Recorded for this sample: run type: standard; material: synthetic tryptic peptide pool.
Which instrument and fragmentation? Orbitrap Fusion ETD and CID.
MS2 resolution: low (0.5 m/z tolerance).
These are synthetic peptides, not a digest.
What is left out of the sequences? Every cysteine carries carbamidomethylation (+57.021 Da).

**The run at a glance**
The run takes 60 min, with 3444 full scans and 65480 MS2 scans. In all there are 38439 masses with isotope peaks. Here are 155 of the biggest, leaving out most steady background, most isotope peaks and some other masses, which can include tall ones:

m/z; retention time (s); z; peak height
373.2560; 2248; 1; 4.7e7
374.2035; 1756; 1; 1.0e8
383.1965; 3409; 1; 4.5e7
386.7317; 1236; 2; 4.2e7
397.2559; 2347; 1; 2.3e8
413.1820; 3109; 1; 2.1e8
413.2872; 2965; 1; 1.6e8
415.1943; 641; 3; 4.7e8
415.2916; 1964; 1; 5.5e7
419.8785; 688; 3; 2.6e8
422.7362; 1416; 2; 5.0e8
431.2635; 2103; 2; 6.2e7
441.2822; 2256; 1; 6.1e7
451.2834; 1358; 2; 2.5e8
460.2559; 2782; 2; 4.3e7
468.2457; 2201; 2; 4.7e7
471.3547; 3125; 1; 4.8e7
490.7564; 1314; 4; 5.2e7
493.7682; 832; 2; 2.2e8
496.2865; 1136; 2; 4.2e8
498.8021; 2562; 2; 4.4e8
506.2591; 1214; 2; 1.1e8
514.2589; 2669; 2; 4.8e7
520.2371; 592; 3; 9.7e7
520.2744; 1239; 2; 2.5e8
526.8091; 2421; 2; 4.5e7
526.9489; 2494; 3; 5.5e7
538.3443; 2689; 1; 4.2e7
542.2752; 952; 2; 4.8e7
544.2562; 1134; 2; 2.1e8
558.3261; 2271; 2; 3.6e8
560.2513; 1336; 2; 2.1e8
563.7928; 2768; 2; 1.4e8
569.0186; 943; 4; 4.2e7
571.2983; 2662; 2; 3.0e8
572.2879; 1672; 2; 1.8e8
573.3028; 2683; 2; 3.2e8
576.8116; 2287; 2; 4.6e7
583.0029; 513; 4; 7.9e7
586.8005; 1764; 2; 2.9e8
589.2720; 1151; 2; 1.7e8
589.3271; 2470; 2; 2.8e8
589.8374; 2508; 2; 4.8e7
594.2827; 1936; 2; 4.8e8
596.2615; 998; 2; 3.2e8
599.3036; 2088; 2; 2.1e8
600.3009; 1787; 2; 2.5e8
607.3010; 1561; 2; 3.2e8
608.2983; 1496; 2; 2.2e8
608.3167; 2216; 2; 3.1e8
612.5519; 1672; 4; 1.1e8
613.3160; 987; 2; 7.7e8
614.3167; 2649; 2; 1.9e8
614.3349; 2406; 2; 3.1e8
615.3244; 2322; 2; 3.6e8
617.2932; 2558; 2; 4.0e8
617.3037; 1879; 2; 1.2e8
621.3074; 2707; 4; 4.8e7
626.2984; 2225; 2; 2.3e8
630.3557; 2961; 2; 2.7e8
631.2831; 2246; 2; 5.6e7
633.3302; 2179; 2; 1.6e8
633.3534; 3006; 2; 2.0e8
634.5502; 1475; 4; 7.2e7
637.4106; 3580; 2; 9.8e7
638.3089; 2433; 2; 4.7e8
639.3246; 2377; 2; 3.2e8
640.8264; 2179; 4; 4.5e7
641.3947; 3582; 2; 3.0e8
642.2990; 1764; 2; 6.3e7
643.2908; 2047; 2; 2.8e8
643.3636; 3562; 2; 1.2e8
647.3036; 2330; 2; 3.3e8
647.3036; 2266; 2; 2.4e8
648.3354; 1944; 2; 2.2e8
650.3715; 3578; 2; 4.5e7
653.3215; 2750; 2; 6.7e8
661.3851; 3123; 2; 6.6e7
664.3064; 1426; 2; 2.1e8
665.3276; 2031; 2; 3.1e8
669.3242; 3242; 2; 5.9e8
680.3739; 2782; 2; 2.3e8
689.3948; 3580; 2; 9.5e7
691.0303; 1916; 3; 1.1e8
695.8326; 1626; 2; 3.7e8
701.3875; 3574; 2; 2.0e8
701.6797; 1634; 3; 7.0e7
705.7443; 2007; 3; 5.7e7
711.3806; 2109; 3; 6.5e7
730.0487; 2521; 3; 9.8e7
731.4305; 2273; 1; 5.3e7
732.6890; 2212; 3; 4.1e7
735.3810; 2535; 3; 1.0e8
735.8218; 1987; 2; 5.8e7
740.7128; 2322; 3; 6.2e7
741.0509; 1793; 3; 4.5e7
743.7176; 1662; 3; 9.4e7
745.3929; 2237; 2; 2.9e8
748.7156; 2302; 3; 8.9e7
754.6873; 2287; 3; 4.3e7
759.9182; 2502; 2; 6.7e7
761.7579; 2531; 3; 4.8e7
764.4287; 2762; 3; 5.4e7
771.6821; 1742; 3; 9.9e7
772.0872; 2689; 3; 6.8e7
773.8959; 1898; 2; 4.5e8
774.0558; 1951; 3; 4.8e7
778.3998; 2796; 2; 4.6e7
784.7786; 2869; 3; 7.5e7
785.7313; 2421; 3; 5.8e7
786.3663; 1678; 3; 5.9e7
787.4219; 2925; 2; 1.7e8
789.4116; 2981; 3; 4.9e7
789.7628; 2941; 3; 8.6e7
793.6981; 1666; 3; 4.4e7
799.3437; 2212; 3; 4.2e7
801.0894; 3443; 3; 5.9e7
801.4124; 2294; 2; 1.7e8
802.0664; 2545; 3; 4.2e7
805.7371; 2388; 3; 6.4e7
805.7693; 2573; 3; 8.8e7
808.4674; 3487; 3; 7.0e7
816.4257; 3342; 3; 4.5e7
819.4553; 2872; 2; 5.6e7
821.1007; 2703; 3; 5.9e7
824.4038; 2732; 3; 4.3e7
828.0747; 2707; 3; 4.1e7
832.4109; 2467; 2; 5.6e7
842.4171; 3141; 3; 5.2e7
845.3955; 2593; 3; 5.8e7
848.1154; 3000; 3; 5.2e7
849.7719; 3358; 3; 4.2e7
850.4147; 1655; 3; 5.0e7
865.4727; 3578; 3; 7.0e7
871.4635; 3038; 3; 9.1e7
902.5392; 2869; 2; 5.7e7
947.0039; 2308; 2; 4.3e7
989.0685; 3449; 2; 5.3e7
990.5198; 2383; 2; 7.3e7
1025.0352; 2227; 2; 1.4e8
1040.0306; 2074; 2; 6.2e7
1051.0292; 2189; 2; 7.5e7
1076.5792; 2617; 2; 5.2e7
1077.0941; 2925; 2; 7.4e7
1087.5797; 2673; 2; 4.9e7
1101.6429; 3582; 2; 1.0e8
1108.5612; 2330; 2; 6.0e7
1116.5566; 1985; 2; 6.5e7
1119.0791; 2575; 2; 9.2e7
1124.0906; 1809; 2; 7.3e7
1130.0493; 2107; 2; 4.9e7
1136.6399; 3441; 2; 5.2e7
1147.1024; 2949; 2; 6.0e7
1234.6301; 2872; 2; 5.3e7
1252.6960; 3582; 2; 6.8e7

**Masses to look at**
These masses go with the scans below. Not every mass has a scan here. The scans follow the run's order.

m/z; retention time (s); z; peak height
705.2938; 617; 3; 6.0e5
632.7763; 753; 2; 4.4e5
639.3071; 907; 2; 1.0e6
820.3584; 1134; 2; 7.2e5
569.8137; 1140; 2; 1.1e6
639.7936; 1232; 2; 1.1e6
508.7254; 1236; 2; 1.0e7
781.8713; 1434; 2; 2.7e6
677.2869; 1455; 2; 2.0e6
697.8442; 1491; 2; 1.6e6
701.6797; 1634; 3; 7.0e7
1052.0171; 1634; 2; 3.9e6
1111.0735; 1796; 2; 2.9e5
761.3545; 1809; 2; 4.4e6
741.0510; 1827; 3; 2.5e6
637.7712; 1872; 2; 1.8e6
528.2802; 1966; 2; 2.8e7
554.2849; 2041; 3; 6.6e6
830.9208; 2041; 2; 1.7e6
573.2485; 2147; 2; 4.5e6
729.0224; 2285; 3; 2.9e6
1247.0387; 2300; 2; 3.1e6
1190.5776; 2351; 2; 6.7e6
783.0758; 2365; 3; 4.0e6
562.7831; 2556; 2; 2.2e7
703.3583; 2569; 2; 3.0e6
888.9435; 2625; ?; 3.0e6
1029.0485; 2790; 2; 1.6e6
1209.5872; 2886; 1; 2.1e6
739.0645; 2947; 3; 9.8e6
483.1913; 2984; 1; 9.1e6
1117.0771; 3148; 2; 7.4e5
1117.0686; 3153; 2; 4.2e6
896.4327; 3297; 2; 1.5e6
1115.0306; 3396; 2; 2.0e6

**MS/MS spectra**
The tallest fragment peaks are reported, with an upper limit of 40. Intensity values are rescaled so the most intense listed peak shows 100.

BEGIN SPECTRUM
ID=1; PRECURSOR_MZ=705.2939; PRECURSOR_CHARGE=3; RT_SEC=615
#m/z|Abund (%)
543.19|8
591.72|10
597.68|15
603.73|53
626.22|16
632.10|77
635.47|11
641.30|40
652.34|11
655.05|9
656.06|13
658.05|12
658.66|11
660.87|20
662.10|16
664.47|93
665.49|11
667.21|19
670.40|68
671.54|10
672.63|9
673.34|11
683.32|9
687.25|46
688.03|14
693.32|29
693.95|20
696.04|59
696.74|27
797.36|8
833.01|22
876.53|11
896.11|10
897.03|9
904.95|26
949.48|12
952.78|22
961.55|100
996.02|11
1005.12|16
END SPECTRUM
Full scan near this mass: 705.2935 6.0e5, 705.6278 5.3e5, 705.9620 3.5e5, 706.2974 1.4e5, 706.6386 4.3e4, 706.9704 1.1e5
Sequence: DTSDKDGNHDNQEHASGISS
Estimated probability: 99%
Marked peaks:
961.55  b18^2
664.47  b12^2
670.40  b19^3
603.73  b17^3
641.30  y12^2
904.95  b17^2
833.01  b8 or b15^2
658.05  y7
949.48  y18^2
876.53  b16^2
797.36  b14^2
543.19  b10^2

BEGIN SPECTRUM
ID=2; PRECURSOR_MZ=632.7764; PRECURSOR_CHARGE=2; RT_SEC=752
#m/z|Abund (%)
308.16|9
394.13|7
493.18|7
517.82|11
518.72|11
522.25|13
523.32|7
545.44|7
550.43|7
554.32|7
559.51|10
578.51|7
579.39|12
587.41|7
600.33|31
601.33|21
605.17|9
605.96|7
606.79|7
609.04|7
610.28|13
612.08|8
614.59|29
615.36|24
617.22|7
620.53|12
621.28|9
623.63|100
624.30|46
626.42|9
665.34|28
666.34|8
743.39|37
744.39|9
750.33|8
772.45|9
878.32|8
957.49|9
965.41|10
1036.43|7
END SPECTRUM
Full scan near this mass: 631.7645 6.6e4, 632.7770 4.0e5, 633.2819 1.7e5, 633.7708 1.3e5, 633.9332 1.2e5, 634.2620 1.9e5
Sequence: unknown

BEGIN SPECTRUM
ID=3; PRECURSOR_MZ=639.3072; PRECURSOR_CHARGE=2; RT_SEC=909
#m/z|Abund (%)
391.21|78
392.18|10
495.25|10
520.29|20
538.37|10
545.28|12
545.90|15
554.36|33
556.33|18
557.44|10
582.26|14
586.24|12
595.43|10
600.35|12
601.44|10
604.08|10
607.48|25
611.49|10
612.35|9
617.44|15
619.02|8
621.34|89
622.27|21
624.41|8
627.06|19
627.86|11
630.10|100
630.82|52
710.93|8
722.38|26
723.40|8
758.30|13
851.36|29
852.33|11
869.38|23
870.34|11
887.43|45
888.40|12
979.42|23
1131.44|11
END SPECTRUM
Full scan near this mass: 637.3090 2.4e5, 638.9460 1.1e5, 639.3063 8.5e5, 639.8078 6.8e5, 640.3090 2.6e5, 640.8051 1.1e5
Sequence: GLQQETTEPM[Oxidation]K
Estimated probability: 99%
Marked peaks:
630.10  p-H2O^2
621.34  y5
391.21  y3
887.43  b8
554.36  y9^2
851.36  y7
722.38  y6
869.38  b8-H2O
979.42  y8
622.27  y5+i
520.29  y4
556.33  b5
758.30  b7
888.40  b8+i
1131.44  b10
870.34  b8-H2O+i
852.33  y7+i
392.18  y3+i
723.40  y6+i

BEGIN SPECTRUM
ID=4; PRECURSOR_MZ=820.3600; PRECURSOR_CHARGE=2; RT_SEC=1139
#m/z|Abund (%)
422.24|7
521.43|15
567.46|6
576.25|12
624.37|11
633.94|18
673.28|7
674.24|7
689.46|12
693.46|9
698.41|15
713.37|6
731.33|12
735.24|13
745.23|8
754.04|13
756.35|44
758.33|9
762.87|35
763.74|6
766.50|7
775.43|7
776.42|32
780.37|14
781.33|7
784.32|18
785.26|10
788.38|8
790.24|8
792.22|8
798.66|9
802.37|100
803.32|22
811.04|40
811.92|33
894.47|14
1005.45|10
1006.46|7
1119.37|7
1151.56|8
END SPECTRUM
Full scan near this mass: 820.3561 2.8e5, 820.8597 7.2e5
Sequence: DEEDEQNSGDVFKK
Estimated probability: 99%
Marked peaks:
811.04  p-H2O^2
762.87  y13^2
633.94  y11^2
521.43  y4
698.41  y12^2
780.37  y7
894.47  y8
754.04  y13-H2O^2
689.46  y12-H2O^2
576.25  y10^2
1005.45  y9-NH3
693.46  y6
1151.56  y10
422.24  y3
1119.37  b10
1006.46  y9-NH3+i
781.33  y7+i
567.46  y10-H2O^2

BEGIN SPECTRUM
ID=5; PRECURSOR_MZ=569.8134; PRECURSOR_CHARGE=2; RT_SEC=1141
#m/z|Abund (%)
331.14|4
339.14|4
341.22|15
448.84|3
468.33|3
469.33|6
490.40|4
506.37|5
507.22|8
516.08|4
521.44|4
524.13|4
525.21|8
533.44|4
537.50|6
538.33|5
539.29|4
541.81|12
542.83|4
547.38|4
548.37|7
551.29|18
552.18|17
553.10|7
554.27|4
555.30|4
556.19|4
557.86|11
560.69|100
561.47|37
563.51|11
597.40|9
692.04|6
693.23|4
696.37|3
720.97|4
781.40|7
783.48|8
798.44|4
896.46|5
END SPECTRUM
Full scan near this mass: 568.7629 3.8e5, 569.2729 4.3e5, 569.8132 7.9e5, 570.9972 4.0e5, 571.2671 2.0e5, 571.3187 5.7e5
Sequence: QNLSVQQPPK
Estimated probability: 99%
Marked peaks:
560.69  p-H2O^2
341.22  y3
597.40  y5
525.21  b5-NH3
783.48  y7
781.40  b7-NH3
469.33  y4
896.46  y8
339.14  b3-NH3
798.44  b7
696.37  y6

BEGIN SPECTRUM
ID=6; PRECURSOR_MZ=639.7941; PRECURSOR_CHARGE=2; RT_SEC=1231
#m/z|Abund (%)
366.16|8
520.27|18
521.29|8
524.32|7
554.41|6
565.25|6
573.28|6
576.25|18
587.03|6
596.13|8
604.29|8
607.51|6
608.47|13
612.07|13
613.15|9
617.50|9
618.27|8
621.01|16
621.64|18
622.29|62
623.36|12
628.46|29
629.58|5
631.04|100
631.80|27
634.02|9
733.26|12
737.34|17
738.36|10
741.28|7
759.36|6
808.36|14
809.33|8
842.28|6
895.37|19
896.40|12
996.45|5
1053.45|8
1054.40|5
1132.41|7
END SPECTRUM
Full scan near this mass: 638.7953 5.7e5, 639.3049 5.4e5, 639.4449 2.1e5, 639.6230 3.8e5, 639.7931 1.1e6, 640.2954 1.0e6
Sequence: PGAGTSAGCPFEK
Estimated probability: 99%
Marked peaks:
631.04  p-H2O^2
895.37  y8
520.27  y4
737.34  y6
808.36  y7
896.40  y8+i
738.36  y6+i
366.16  b5-H2O
1053.45  y10
521.29  y4+i
809.33  y7+i
741.28  b9-H2O
1132.41  b12
524.32  b7-H2O
759.36  b9
1054.40  y10+i
996.45  y9

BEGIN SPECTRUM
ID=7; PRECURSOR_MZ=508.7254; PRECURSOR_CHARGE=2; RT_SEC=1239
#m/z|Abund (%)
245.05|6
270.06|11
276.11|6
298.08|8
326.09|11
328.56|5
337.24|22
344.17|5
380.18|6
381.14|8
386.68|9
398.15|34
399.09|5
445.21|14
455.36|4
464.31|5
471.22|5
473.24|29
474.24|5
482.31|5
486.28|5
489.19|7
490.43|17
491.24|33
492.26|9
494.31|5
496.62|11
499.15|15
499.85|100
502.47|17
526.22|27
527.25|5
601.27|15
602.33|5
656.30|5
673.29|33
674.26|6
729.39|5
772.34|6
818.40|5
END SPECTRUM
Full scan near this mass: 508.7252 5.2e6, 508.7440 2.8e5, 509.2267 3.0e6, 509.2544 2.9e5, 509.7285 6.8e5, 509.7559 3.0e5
Sequence: EDVFQQNH
Estimated probability: 99%
Marked peaks:
499.85  p-H2O^2
398.15  y3
673.29  y5
491.24  b4
473.24  b4-H2O
526.22  y4
337.24  y5^2
601.27  b5-H2O
270.06  y2
326.09  b3-H2O
492.26  b4+i
386.68  y6^2
381.14  y3-NH3
674.26  y5+i
380.18  y3-H2O
245.05  b2
772.34  y6
656.30  y5-NH3
344.17  b3
729.39  b6-H2O
527.25  y4+i
474.24  b4-H2O+i
399.09  y3+i

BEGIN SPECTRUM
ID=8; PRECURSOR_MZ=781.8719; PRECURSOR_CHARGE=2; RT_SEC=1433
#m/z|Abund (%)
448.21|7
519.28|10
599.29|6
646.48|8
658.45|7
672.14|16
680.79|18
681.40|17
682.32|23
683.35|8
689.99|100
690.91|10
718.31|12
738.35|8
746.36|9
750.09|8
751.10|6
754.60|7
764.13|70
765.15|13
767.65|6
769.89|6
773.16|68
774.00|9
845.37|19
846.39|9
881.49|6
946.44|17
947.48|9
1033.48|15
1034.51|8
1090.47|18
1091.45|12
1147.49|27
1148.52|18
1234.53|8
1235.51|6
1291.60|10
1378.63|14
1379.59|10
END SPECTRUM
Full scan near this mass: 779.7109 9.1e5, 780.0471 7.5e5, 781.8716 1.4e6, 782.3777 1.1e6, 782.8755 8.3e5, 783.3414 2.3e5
Sequence: AISGSGGSTYYADSVK
Estimated probability: 99%
Marked peaks:
689.99  y14^2
773.16  p-H2O^2
1147.49  y11
682.32  y6
845.37  y7
1148.52  y11+i
680.79  y14-H2O^2
1090.47  y10
946.44  y8
1033.48  y9
1378.63  y14
1091.45  y10+i
718.31  b9
519.28  y5
1379.59  y14+i
1291.60  y13
947.48  y8+i
846.39  y7+i
746.36  y15^2
1034.51  y9+i
1234.53  y12
646.48  y13^2
683.35  y6+i
448.21  y4
599.29  b8-H2O
1235.51  y12+i
881.49  b10

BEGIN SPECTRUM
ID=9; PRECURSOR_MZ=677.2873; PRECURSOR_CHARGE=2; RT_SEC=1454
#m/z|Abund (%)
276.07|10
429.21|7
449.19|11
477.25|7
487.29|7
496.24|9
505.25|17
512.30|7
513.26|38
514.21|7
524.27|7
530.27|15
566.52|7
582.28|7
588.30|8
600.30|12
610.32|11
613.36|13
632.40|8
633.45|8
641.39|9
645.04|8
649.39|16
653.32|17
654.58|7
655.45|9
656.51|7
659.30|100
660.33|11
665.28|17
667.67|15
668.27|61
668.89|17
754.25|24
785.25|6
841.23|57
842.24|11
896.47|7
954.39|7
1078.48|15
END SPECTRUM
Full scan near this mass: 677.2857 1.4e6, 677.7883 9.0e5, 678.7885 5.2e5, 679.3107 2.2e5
Sequence: VDNALSTEM[Oxidation]TPC
Estimated probability: 99%
Marked peaks:
668.27  p-H2O^2
841.23  y7
513.26  b5
754.25  y6
653.32  y5
1078.48  b10
600.30  b6
842.24  y7+i
276.07  y2
496.24  b5-NH3
582.28  b6-H2O
954.39  y8
514.21  b5+i
524.27  y4

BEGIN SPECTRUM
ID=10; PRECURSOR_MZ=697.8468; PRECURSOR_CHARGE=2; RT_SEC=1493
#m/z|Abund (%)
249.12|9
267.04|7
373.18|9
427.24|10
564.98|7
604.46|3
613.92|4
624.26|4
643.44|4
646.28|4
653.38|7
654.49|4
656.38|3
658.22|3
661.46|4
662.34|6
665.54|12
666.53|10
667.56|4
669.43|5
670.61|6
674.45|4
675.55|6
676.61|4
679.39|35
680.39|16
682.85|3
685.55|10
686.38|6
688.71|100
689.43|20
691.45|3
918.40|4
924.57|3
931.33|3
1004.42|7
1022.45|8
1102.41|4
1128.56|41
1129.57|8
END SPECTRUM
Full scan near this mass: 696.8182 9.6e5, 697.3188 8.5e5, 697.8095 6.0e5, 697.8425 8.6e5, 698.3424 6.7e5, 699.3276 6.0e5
Sequence: EHPLTSELDPEK
Estimated probability: 70%
Marked peaks:
688.71  p-H2O^2
1128.56  y10
373.18  y3
249.12  b2-H2O
1129.57  y10+i
1022.45  b9
267.04  b2
1004.42  b9-H2O
564.98  y10^2
918.40  y8

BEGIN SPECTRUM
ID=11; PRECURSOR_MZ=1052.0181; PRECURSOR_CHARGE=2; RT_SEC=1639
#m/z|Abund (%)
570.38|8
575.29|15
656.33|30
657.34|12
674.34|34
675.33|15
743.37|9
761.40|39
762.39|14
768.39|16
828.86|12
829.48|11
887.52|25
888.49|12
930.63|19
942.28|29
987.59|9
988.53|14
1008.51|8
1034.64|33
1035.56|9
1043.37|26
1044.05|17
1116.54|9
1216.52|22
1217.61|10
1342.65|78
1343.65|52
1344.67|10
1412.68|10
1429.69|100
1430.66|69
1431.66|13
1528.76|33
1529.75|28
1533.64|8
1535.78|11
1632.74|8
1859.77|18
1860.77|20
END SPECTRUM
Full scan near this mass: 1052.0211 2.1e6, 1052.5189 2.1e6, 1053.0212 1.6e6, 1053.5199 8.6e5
Sequence: YGPEKVSPENDTSEVNLPK
Estimated probability: 99%
Marked peaks:
1429.69  y13
1342.65  y12
1430.66  y13+i
1343.65  y12+i
761.40  b7
674.34  b6
1528.76  y14
656.33  b6-H2O
942.28  y17^2
1529.75  y14+i
887.52  y8
1216.52  b11
1860.77  b17+i
930.63  b17^2
1859.77  b17
768.39  y7-H2O
675.33  b6+i
575.29  b5
762.39  b7+i
888.49  y8+i
828.86  y15^2
1217.61  b11+i
1412.68  y13-NH3
1116.54  y10
743.37  b7-H2O
987.59  b9
1632.74  b15
570.38  y5
1533.64  b14

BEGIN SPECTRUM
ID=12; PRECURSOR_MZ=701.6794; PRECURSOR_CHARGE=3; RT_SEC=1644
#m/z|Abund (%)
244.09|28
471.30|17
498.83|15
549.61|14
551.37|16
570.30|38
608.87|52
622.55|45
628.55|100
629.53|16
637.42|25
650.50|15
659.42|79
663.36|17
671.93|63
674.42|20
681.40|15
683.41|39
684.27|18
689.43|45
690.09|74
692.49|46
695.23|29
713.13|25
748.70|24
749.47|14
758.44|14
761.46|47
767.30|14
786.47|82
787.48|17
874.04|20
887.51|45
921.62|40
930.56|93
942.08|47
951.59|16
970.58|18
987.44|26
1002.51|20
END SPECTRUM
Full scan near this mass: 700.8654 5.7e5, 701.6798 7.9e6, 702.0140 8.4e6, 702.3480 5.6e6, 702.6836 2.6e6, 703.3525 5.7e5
Same neutral mass as scan 11, at another charge and at about the same time. Recurring here: that scan's b6, b7, b9, b17^2, y5, y8 and y17^2.
Sequence: YGPEKVSPENDTSEVNLPK
Estimated probability: 99%
Marked peaks:
628.55  y17^3
930.56  b17^2
786.47  y7
659.42  b12^2
671.93  y12^2
608.87  b11^2
942.08  y17^2
761.46  b7
887.51  y8
921.62  b17-H2O^2
570.30  y5
244.09  y2
987.44  b9
1002.51  y9
874.04  b16^2
674.42  b6
787.48  y7+i
471.30  y4
551.37  b10^2
650.50  b12-H2O^2
681.40  y6-H2O
758.44  b14-H2O^2
767.30  b14^2

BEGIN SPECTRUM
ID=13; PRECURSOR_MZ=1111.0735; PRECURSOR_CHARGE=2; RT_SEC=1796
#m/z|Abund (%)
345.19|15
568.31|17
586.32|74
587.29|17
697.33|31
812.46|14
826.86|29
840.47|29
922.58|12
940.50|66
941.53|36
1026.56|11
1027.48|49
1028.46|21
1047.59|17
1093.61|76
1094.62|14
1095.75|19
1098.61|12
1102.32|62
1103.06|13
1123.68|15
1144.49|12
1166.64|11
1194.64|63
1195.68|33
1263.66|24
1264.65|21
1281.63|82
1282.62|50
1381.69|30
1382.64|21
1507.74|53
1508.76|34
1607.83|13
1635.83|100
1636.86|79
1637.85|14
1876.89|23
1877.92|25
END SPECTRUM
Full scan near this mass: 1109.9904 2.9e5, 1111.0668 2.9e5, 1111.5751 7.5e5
Sequence: GLGLQRQSPWASPEQPGSPTK
Estimated probability: 90%
Marked peaks:
1635.83  b15
1281.63  b12
1636.86  b15+i
586.32  y6
940.50  y9
1194.64  b11
1102.32  p-H2O^2
1507.74  b14
1282.62  b12+i
1027.48  y10
941.53  y9+i
1508.76  b14+i
1195.68  b11+i
697.33  y7-NH3
1381.69  y13
840.47  b8
1877.92  b18+i
1263.66  b12-H2O
1876.89  b18
1028.46  y10+i
1382.64  y13+i
568.31  y6-H2O
587.29  y6+i
345.19  y3
1123.68  b10
812.46  a8
1103.06  p-NH3^2
1607.83  a15
1098.61  y11
1166.64  a11

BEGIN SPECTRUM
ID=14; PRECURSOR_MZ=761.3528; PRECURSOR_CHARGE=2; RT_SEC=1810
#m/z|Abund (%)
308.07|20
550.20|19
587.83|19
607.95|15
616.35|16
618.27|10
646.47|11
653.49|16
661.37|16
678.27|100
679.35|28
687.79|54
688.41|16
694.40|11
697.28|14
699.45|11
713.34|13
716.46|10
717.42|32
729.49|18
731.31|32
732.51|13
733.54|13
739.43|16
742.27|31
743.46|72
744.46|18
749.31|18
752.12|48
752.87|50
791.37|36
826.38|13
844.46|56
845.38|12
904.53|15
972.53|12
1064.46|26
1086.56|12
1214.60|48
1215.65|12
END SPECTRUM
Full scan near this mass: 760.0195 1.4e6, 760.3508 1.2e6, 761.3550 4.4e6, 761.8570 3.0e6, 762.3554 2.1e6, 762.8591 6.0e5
Sequence: SEIQCIIKNQCE
Estimated probability: 99%
Marked peaks:
678.27  y5
844.46  b7
687.79  b11^2
752.12  p-H2O^2
1214.60  b10
791.37  y6
731.31  b6
679.35  y5+i
1064.46  y8
308.07  y2
587.83  y9-H2O^2
550.20  y4
653.49  y10^2
904.53  y7
607.95  b10^2
826.38  b7-H2O
713.34  b6-H2O
732.51  b6+i
1086.56  b9
972.53  b8
845.38  b7+i
1215.65  b10+i
618.27  b5

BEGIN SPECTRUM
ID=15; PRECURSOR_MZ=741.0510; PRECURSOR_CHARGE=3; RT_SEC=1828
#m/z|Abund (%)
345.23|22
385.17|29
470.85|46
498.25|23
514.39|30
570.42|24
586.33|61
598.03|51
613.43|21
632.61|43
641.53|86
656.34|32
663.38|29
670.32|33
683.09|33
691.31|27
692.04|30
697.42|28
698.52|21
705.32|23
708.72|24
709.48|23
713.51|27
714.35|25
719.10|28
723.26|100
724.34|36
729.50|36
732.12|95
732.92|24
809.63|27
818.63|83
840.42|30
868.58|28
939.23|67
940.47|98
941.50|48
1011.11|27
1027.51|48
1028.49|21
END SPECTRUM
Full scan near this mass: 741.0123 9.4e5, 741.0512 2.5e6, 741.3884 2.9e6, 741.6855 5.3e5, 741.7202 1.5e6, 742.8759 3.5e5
The same neutral mass as scan 13, at another charge. Recurring here: scan 13's b8, y3, y6, y9 and y10.
Sequence: GLGLQRQSPWASPEQPGSPTK
Estimated probability: 90%
Marked peaks:
940.47  y9
641.53  b12^2
818.63  b15^2
939.23  b18^2
586.33  y6
598.03  b11^2
1027.51  y10
941.50  y9+i
470.85  y9^2
840.42  b8
514.39  y10^2
697.42  y7-NH3
809.63  b15-H2O^2
691.31  y13^2
345.23  y3
1028.49  y10+i

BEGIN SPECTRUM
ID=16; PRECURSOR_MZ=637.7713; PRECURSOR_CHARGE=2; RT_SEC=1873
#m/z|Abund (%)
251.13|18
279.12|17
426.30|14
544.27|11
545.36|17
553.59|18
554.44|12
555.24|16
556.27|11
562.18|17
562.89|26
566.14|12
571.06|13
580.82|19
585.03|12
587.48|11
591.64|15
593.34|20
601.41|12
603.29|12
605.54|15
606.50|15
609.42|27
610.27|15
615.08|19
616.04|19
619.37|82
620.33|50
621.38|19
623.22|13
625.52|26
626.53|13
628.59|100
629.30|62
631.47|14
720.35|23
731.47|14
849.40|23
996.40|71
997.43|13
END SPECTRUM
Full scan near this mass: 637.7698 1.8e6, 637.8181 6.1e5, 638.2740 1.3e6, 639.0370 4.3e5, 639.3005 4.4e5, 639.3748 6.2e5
Sequence: MFFETNENKD
Estimated probability: 99%
Marked peaks:
628.59  p-H2O^2
619.37  y5
996.40  y8
720.35  y6
849.40  y7
251.13  a2
279.12  b2
555.24  b4
426.30  b3
997.43  y8+i

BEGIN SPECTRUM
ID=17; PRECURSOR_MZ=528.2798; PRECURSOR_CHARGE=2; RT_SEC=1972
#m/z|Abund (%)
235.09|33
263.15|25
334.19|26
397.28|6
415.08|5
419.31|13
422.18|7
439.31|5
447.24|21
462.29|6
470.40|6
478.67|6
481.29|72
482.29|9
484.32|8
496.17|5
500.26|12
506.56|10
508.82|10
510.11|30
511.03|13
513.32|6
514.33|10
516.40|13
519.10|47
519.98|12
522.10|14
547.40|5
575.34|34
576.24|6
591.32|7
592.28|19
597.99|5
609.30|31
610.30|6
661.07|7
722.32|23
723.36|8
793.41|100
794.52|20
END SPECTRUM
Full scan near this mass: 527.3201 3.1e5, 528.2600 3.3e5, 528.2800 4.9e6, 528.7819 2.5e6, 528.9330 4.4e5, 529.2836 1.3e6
Sequence: VYALQPLDH
Estimated probability: 99%
Marked peaks:
793.41  y7
481.29  y4
519.10  p-H2O^2
575.34  b5
235.09  a2
609.30  y5
334.19  b3
263.15  b2
722.32  y6
447.24  b4
794.52  y7+i
592.28  y5-NH3
419.31  a4
482.29  y4+i
723.36  y6+i
591.32  y5-H2O
478.67  y8^2
397.28  y7^2
610.30  y5+i
576.24  b5+i
547.40  a5

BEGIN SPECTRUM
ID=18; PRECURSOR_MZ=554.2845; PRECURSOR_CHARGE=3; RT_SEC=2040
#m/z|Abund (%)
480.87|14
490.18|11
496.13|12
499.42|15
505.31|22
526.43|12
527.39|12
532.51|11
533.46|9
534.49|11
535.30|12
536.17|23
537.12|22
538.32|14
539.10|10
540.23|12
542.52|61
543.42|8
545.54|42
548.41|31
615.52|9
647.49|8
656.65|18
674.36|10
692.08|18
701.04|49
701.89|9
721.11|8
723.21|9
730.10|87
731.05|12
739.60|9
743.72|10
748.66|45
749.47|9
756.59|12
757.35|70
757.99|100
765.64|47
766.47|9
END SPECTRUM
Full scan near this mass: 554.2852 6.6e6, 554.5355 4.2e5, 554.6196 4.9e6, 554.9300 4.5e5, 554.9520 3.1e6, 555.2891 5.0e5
Sequence: MATQGHLTFKDVAIE
Estimated probability: 99%
Marked peaks:
730.10  y13^2
757.35  b14^2
701.04  b13^2
765.64  y14^2
548.41  p-H2O^3
674.36  y6
615.52  y11^2
721.11  y13-H2O^2

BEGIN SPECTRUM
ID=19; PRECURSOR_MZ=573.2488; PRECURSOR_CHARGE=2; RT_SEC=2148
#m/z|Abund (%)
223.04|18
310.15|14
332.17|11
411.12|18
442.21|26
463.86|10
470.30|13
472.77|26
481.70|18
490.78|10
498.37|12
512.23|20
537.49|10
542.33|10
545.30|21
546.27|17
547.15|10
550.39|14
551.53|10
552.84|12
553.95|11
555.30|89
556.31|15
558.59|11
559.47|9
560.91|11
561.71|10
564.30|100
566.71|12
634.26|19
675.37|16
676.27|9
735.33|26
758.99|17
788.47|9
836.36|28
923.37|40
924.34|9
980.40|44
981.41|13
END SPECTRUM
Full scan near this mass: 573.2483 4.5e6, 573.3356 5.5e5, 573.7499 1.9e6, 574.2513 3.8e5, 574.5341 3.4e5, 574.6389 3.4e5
Sequence: FHSDFTTSGF
Estimated probability: 99%
Marked peaks:
564.30  p-H2O^2
980.40  b9
923.37  b8
836.36  b7
735.33  b6
512.23  y5
634.26  b5
411.12  y4
223.04  y2
310.15  y3
981.41  b9+i
490.78  b9^2 or y9-H2O^2
924.34  b8+i

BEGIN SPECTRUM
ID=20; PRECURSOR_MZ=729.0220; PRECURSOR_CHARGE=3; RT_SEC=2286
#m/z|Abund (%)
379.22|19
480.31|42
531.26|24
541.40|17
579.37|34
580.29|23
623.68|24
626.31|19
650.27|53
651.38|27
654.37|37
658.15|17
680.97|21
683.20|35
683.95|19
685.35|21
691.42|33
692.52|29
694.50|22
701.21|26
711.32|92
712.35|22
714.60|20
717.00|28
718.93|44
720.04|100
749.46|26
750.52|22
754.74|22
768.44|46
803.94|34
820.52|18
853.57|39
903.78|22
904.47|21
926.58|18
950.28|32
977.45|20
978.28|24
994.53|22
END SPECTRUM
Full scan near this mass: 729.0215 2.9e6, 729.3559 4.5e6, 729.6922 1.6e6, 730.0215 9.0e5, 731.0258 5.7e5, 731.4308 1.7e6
Sequence: YYSHLSGGLGCGLAVAVTM[Oxidation]GR
Estimated probability: 90%
Marked peaks:
650.27  y6
768.44  b15^2
718.93  b14^2
480.31  y4
853.57  b17^2
683.20  b13^2
803.94  b16^2
579.37  y5
651.38  y6+i
749.46  y7
977.45  b19^2
379.22  y3
820.52  y8

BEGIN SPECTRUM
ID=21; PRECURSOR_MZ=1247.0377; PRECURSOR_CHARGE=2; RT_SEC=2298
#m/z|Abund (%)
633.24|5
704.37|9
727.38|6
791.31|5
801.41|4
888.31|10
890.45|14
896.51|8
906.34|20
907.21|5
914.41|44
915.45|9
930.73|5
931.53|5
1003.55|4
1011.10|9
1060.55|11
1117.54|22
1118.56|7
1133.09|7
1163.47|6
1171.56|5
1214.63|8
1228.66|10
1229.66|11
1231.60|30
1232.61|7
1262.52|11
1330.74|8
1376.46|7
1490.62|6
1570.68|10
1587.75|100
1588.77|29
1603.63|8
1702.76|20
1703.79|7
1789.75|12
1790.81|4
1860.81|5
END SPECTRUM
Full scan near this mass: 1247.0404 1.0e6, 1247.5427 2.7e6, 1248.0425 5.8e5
Sequence: DIDECASDPCVNGGLCQDLLNK
Estimated probability: 99%
Marked peaks:
1587.75  y14
1231.60  y11
1588.77  y14+i
1117.54  y10
906.34  b8
1702.76  y15
890.45  y7
1789.75  y16
1262.52  b11
1060.55  y9
1570.68  y14-NH3
888.31  b8-H2O
704.37  b6
1011.10  y18^2
1603.63  b15
1330.74  y12
1214.63  y11-NH3
1232.61  y11+i
1118.56  y10+i
1376.46  b12
1703.79  y15+i
1133.09  y20^2
1163.47  b10
907.21  b8+i
1860.81  y17
791.31  b7
633.24  b5
1790.81  y16+i
1003.55  y8

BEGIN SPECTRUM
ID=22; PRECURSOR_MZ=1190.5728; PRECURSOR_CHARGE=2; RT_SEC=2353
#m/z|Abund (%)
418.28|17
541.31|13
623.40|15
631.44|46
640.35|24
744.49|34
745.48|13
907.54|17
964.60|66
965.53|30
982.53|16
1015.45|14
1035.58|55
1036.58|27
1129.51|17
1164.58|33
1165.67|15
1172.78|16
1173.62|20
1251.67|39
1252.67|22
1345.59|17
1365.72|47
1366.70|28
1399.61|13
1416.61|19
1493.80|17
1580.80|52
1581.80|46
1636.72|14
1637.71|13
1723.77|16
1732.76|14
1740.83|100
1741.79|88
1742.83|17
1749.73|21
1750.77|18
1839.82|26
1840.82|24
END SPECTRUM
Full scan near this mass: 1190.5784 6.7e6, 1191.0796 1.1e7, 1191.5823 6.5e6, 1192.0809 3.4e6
Sequence: SPENLVCSQNSEAGYINVASLK
Estimated probability: 99%
Marked peaks:
1740.83  y16
1741.79  y16+i
964.60  y9
1035.58  y10
1580.80  y15
1365.72  y13
1581.80  y15+i
631.44  y6
1251.67  y12
744.49  y7
1164.58  y11
965.53  y9+i
1366.70  y13+i
1036.58  y10+i
1839.82  y17
640.35  b6
1840.82  y17+i
1252.67  y12+i
1749.73  b16
1416.61  b13
1750.77  b16+i
907.54  y8
1493.80  y14
418.28  y4
1129.51  b10
1345.59  b12
1723.77  y16-NH3
623.40  b6-NH3
1165.67  y11+i
1732.76  b16-NH3
1015.45  b9
1636.72  b15
1637.71  b15+i
1399.61  b13-NH3
745.48  y7+i
541.31  b5

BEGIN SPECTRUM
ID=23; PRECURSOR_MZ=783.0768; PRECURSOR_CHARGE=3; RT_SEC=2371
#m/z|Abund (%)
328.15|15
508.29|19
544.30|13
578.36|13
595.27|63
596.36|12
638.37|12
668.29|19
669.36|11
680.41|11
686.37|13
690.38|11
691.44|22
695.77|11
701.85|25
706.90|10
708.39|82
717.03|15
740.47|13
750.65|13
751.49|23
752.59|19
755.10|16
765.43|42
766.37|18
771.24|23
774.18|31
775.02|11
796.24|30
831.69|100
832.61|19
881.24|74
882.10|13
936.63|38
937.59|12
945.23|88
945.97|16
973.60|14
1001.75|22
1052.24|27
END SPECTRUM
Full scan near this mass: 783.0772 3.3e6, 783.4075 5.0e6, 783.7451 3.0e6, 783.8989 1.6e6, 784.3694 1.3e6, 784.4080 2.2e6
Sequence: DETLQVASAHCITAVLVHSPAK
Estimated probability: 99%
Marked peaks:
831.69  y16^2
945.23  y18^2
881.24  y17^2
796.24  y15^2
1052.24  y20^2
701.85  y20^3
751.49  y7
1001.75  y19^2
668.29  b6-H2O or y19^3
717.03  y13^2
328.15  b3-H2O
973.60  b18^2
740.47  b14-H2O^2 or b7-NH3
686.37  b6
638.37  y6

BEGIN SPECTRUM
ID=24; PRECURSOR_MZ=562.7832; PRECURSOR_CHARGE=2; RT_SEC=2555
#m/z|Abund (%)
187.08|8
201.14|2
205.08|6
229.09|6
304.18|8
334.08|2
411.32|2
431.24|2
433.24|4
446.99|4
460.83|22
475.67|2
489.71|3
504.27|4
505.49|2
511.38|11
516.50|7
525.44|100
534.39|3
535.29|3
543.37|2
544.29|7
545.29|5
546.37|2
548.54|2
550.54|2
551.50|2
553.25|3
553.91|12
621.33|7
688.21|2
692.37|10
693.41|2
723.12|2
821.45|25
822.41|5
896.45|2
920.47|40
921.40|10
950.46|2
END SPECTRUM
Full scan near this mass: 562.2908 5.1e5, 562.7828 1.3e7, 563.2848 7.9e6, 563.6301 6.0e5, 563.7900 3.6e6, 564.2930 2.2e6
Sequence: DLAHLAAEVEG
Estimated probability: 99%
Marked peaks:
525.44  b10^2
920.47  b9
821.45  b8
460.83  b9^2
553.91  p-H2O^2
692.37  b7
921.40  b9+i
187.08  y2-H2O
304.18  y3
621.33  b6
229.09  b2
205.08  y2
822.41  b8+i
433.24  y4
504.27  y5
693.41  b7+i
201.14  a2

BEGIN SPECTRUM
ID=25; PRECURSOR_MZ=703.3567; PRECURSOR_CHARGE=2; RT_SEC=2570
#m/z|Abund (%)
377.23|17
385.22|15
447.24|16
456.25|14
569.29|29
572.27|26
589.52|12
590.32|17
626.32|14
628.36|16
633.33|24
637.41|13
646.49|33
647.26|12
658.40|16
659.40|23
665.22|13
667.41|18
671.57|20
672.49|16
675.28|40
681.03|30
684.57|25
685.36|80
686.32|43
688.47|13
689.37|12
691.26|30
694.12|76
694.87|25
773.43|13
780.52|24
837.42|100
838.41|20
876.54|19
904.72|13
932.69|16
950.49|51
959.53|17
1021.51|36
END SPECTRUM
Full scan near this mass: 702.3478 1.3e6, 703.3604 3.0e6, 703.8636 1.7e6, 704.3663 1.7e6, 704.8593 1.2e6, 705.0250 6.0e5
Sequence: VGEVALGFWGQDK
Estimated probability: 99%
Marked peaks:
837.42  y7
694.12  p-H2O^2
950.49  y8
1021.51  y9
569.29  b6
633.33  y5
780.52  y6
838.41  y7+i
959.53  b9
447.24  y4
385.22  b4
626.32  b7
456.25  b5
773.43  b8

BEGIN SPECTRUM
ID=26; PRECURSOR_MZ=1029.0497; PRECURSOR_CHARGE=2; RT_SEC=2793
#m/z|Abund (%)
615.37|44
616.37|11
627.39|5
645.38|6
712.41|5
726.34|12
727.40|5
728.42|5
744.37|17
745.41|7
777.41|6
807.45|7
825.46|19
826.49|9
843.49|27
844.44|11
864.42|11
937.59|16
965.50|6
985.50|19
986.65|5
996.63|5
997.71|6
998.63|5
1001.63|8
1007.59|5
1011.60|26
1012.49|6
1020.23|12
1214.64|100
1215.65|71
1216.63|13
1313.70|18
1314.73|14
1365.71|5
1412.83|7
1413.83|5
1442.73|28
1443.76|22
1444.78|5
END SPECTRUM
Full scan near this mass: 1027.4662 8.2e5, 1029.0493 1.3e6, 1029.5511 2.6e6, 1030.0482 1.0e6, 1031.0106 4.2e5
Sequence: DTVTEVVVPFNQIPGNSLK
Estimated probability: 90%
Marked peaks:
1214.64  y11
1215.65  y11+i
615.37  y6
1442.73  b13
843.49  b8
1443.76  b13+i
825.46  b8-H2O
1313.70  y12
744.37  b7
1314.73  y12+i
1020.23  p-H2O^2
726.34  b7-H2O
844.44  b8+i
616.37  y6+i
826.49  b8-H2O+i
1412.83  y13
745.41  b7+i
645.38  b6
1413.83  y13+i
627.39  b6-H2O
728.42  y7

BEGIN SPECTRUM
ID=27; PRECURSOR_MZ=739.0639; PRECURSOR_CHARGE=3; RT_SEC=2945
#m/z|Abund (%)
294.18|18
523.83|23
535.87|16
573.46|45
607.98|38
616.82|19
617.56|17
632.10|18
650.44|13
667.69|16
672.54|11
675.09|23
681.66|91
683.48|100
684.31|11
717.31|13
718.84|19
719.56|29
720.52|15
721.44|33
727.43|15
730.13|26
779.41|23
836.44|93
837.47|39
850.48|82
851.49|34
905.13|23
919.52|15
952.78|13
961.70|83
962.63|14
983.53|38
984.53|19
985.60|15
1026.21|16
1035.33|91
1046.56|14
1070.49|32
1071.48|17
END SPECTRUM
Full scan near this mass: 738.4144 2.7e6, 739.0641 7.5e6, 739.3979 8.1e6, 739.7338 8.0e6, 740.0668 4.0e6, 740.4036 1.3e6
Sequence: ALTHGASLVPVVSFGENELFK
Estimated probability: 99%
Marked peaks:
683.48  y12^2
836.44  y7
1035.33  b20^2
961.70  b19^2
850.48  b9
573.46  b12^2
837.47  y7+i
983.53  y8
607.98  b13-H2O^2
851.49  b9+i
1070.49  y9
905.13  b18^2
779.41  y6
523.83  b11^2
718.84  b15^2
616.82  b13^2
984.53  y8+i
294.18  y2
1071.48  y9+i
535.87  y9^2
1026.21  b20-H2O^2
1046.56  b11
650.44  y5

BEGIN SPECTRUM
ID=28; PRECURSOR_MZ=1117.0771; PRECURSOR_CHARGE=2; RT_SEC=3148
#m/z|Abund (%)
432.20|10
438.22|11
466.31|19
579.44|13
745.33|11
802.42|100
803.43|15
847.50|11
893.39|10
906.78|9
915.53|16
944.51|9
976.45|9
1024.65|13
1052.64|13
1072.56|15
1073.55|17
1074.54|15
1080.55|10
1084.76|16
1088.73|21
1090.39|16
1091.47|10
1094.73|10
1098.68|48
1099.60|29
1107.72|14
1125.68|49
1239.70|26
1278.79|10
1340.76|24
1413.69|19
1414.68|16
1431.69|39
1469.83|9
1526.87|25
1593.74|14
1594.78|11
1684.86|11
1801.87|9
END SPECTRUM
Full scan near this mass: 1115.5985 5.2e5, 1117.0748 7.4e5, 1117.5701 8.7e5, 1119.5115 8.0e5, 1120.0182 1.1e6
Sequence: SFWQSAGETNPLIGSLIQER
Estimated probability: 90%
Marked peaks:
802.42  y7
1125.68  y10
1431.69  b13
1239.70  y11
1526.87  y14
1340.76  y12
1413.69  b13-H2O
1073.55  y19^2
915.53  y8
1090.39  b10-H2O
803.43  y7+i
745.33  y6
1684.86  y16
432.20  y3
893.39  b8
976.45  b9-H2O
1801.87  b17
1469.83  y13

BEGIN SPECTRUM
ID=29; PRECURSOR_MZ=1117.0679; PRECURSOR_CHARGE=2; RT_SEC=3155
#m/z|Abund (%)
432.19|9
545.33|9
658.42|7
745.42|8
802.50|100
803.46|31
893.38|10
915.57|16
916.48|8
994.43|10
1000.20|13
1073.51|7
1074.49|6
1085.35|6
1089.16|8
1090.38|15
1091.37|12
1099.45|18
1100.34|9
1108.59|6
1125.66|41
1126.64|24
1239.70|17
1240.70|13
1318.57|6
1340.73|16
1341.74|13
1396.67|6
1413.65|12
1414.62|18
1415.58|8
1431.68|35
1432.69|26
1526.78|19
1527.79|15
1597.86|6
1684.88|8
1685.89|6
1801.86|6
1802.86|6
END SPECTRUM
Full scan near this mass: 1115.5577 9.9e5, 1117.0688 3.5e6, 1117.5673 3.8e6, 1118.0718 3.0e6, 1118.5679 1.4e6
Same precursor as scan 28 and at about the same time. The peaks in common include scan 28's y7, y8, y10, y11, y12, y14, y16 and y19^2.
Sequence: SFWQSAGETNPLIGSLIQER
Estimated probability: 99%
Marked peaks:
802.50  y7
1125.66  y10
1431.68  b13
803.46  y7+i
1432.69  b13+i
1126.64  y10+i
1526.78  y14
1414.62  b13-NH3
1239.70  y11
915.57  y8
1340.73  y12
1090.38  b10-H2O
1527.79  y14+i
1000.20  y18^2
1240.70  y11+i
1341.74  y12+i
1413.65  b13-H2O
1091.37  b10-H2O+i
893.38  b8
994.43  b9
432.19  y3
545.33  y4
1684.88  y16
1415.58  b13-NH3+i
745.42  y6
916.48  y8+i
658.42  y5
1073.51  y19^2
1801.86  b17
1597.86  y15
1685.89  y16+i
1802.86  b17+i
1318.57  b12

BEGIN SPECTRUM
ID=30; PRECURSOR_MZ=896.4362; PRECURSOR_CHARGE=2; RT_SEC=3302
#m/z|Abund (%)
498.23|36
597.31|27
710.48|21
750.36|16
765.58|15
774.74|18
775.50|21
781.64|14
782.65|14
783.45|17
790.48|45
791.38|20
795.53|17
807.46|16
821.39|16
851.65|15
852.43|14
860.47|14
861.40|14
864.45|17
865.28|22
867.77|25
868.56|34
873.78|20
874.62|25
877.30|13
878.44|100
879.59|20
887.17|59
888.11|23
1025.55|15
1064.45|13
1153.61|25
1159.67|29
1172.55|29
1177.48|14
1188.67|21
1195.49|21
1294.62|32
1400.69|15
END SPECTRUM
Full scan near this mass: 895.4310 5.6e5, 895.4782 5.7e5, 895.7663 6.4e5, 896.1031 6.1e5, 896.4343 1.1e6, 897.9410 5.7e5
Sequence: EYVDIM[Oxidation]EWLVGTHLA
Estimated probability: 99%
Marked peaks:
878.44  y8-H2O or b7-H2O
887.17  p-H2O^2
498.23  y5
1294.62  b10
1172.55  y10
597.31  y6
1195.49  b9
710.48  y7
795.53  b13^2
750.36  y13^2
1400.69  y12
1025.55  y9
1177.48  b9-H2O
1064.45  b8-H2O

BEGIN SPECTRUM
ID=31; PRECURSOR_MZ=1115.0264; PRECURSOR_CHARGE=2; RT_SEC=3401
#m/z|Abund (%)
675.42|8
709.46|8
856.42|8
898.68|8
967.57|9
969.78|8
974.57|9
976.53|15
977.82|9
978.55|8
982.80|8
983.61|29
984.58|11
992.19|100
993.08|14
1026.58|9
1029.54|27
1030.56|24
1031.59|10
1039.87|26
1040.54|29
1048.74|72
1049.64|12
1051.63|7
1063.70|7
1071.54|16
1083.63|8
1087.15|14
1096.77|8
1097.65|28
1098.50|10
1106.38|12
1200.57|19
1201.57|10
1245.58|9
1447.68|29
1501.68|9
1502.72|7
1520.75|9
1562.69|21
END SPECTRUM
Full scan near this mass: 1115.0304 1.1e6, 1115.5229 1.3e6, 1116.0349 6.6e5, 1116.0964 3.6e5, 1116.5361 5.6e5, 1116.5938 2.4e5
Sequence: DYFGLLFQESPEQKNWLD
Estimated probability: 90%
Marked peaks:
992.19  b16^2
1048.74  b17^2 or y17-H2O^2
1029.54  y8
1200.57  b10
1106.38  p-H2O^2
1201.57  b10+i
1520.75  y12
1245.58  y10
967.57  b8-NH3
675.42  y5
856.42  b7
709.46  b6

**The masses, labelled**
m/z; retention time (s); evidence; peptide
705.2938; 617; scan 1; DTSDKDGNHDNQEHASGISS
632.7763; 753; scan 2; unlabelled
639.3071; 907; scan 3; GLQQETTEPM[Oxidation]K
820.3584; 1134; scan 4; DEEDEQNSGDVFKK
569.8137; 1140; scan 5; QNLSVQQPPK
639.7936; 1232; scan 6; PGAGTSAGCPFEK
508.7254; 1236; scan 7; EDVFQQNH
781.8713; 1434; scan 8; AISGSGGSTYYADSVK
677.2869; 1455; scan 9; VDNALSTEM[Oxidation]TPC
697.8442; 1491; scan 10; EHPLTSELDPEK (uncertain)
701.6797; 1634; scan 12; YGPEKVSPENDTSEVNLPK
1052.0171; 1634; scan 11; YGPEKVSPENDTSEVNLPK
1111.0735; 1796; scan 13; GLGLQRQSPWASPEQPGSPTK
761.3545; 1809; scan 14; SEIQCIIKNQCE
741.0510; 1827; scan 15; GLGLQRQSPWASPEQPGSPTK
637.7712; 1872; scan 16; MFFETNENKD
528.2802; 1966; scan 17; VYALQPLDH
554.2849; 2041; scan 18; MATQGHLTFKDVAIE
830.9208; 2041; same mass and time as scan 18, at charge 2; MATQGHLTFKDVAIE
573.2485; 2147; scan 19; FHSDFTTSGF
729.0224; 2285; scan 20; YYSHLSGGLGCGLAVAVTM[Oxidation]GR
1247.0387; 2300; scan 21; DIDECASDPCVNGGLCQDLLNK
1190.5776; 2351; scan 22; SPENLVCSQNSEAGYINVASLK
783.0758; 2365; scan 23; DETLQVASAHCITAVLVHSPAK
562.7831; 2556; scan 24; DLAHLAAEVEG
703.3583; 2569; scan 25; VGEVALGFWGQDK
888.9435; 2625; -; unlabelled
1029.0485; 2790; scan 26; DTVTEVVVPFNQIPGNSLK
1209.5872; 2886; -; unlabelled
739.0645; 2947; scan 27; ALTHGASLVPVVSFGENELFK
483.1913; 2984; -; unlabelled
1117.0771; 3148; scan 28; SFWQSAGETNPLIGSLIQER
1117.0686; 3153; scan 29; SFWQSAGETNPLIGSLIQER
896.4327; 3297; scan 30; EYVDIM[Oxidation]EWLVGTHLA
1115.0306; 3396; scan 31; DYFGLLFQESPEQKNWLD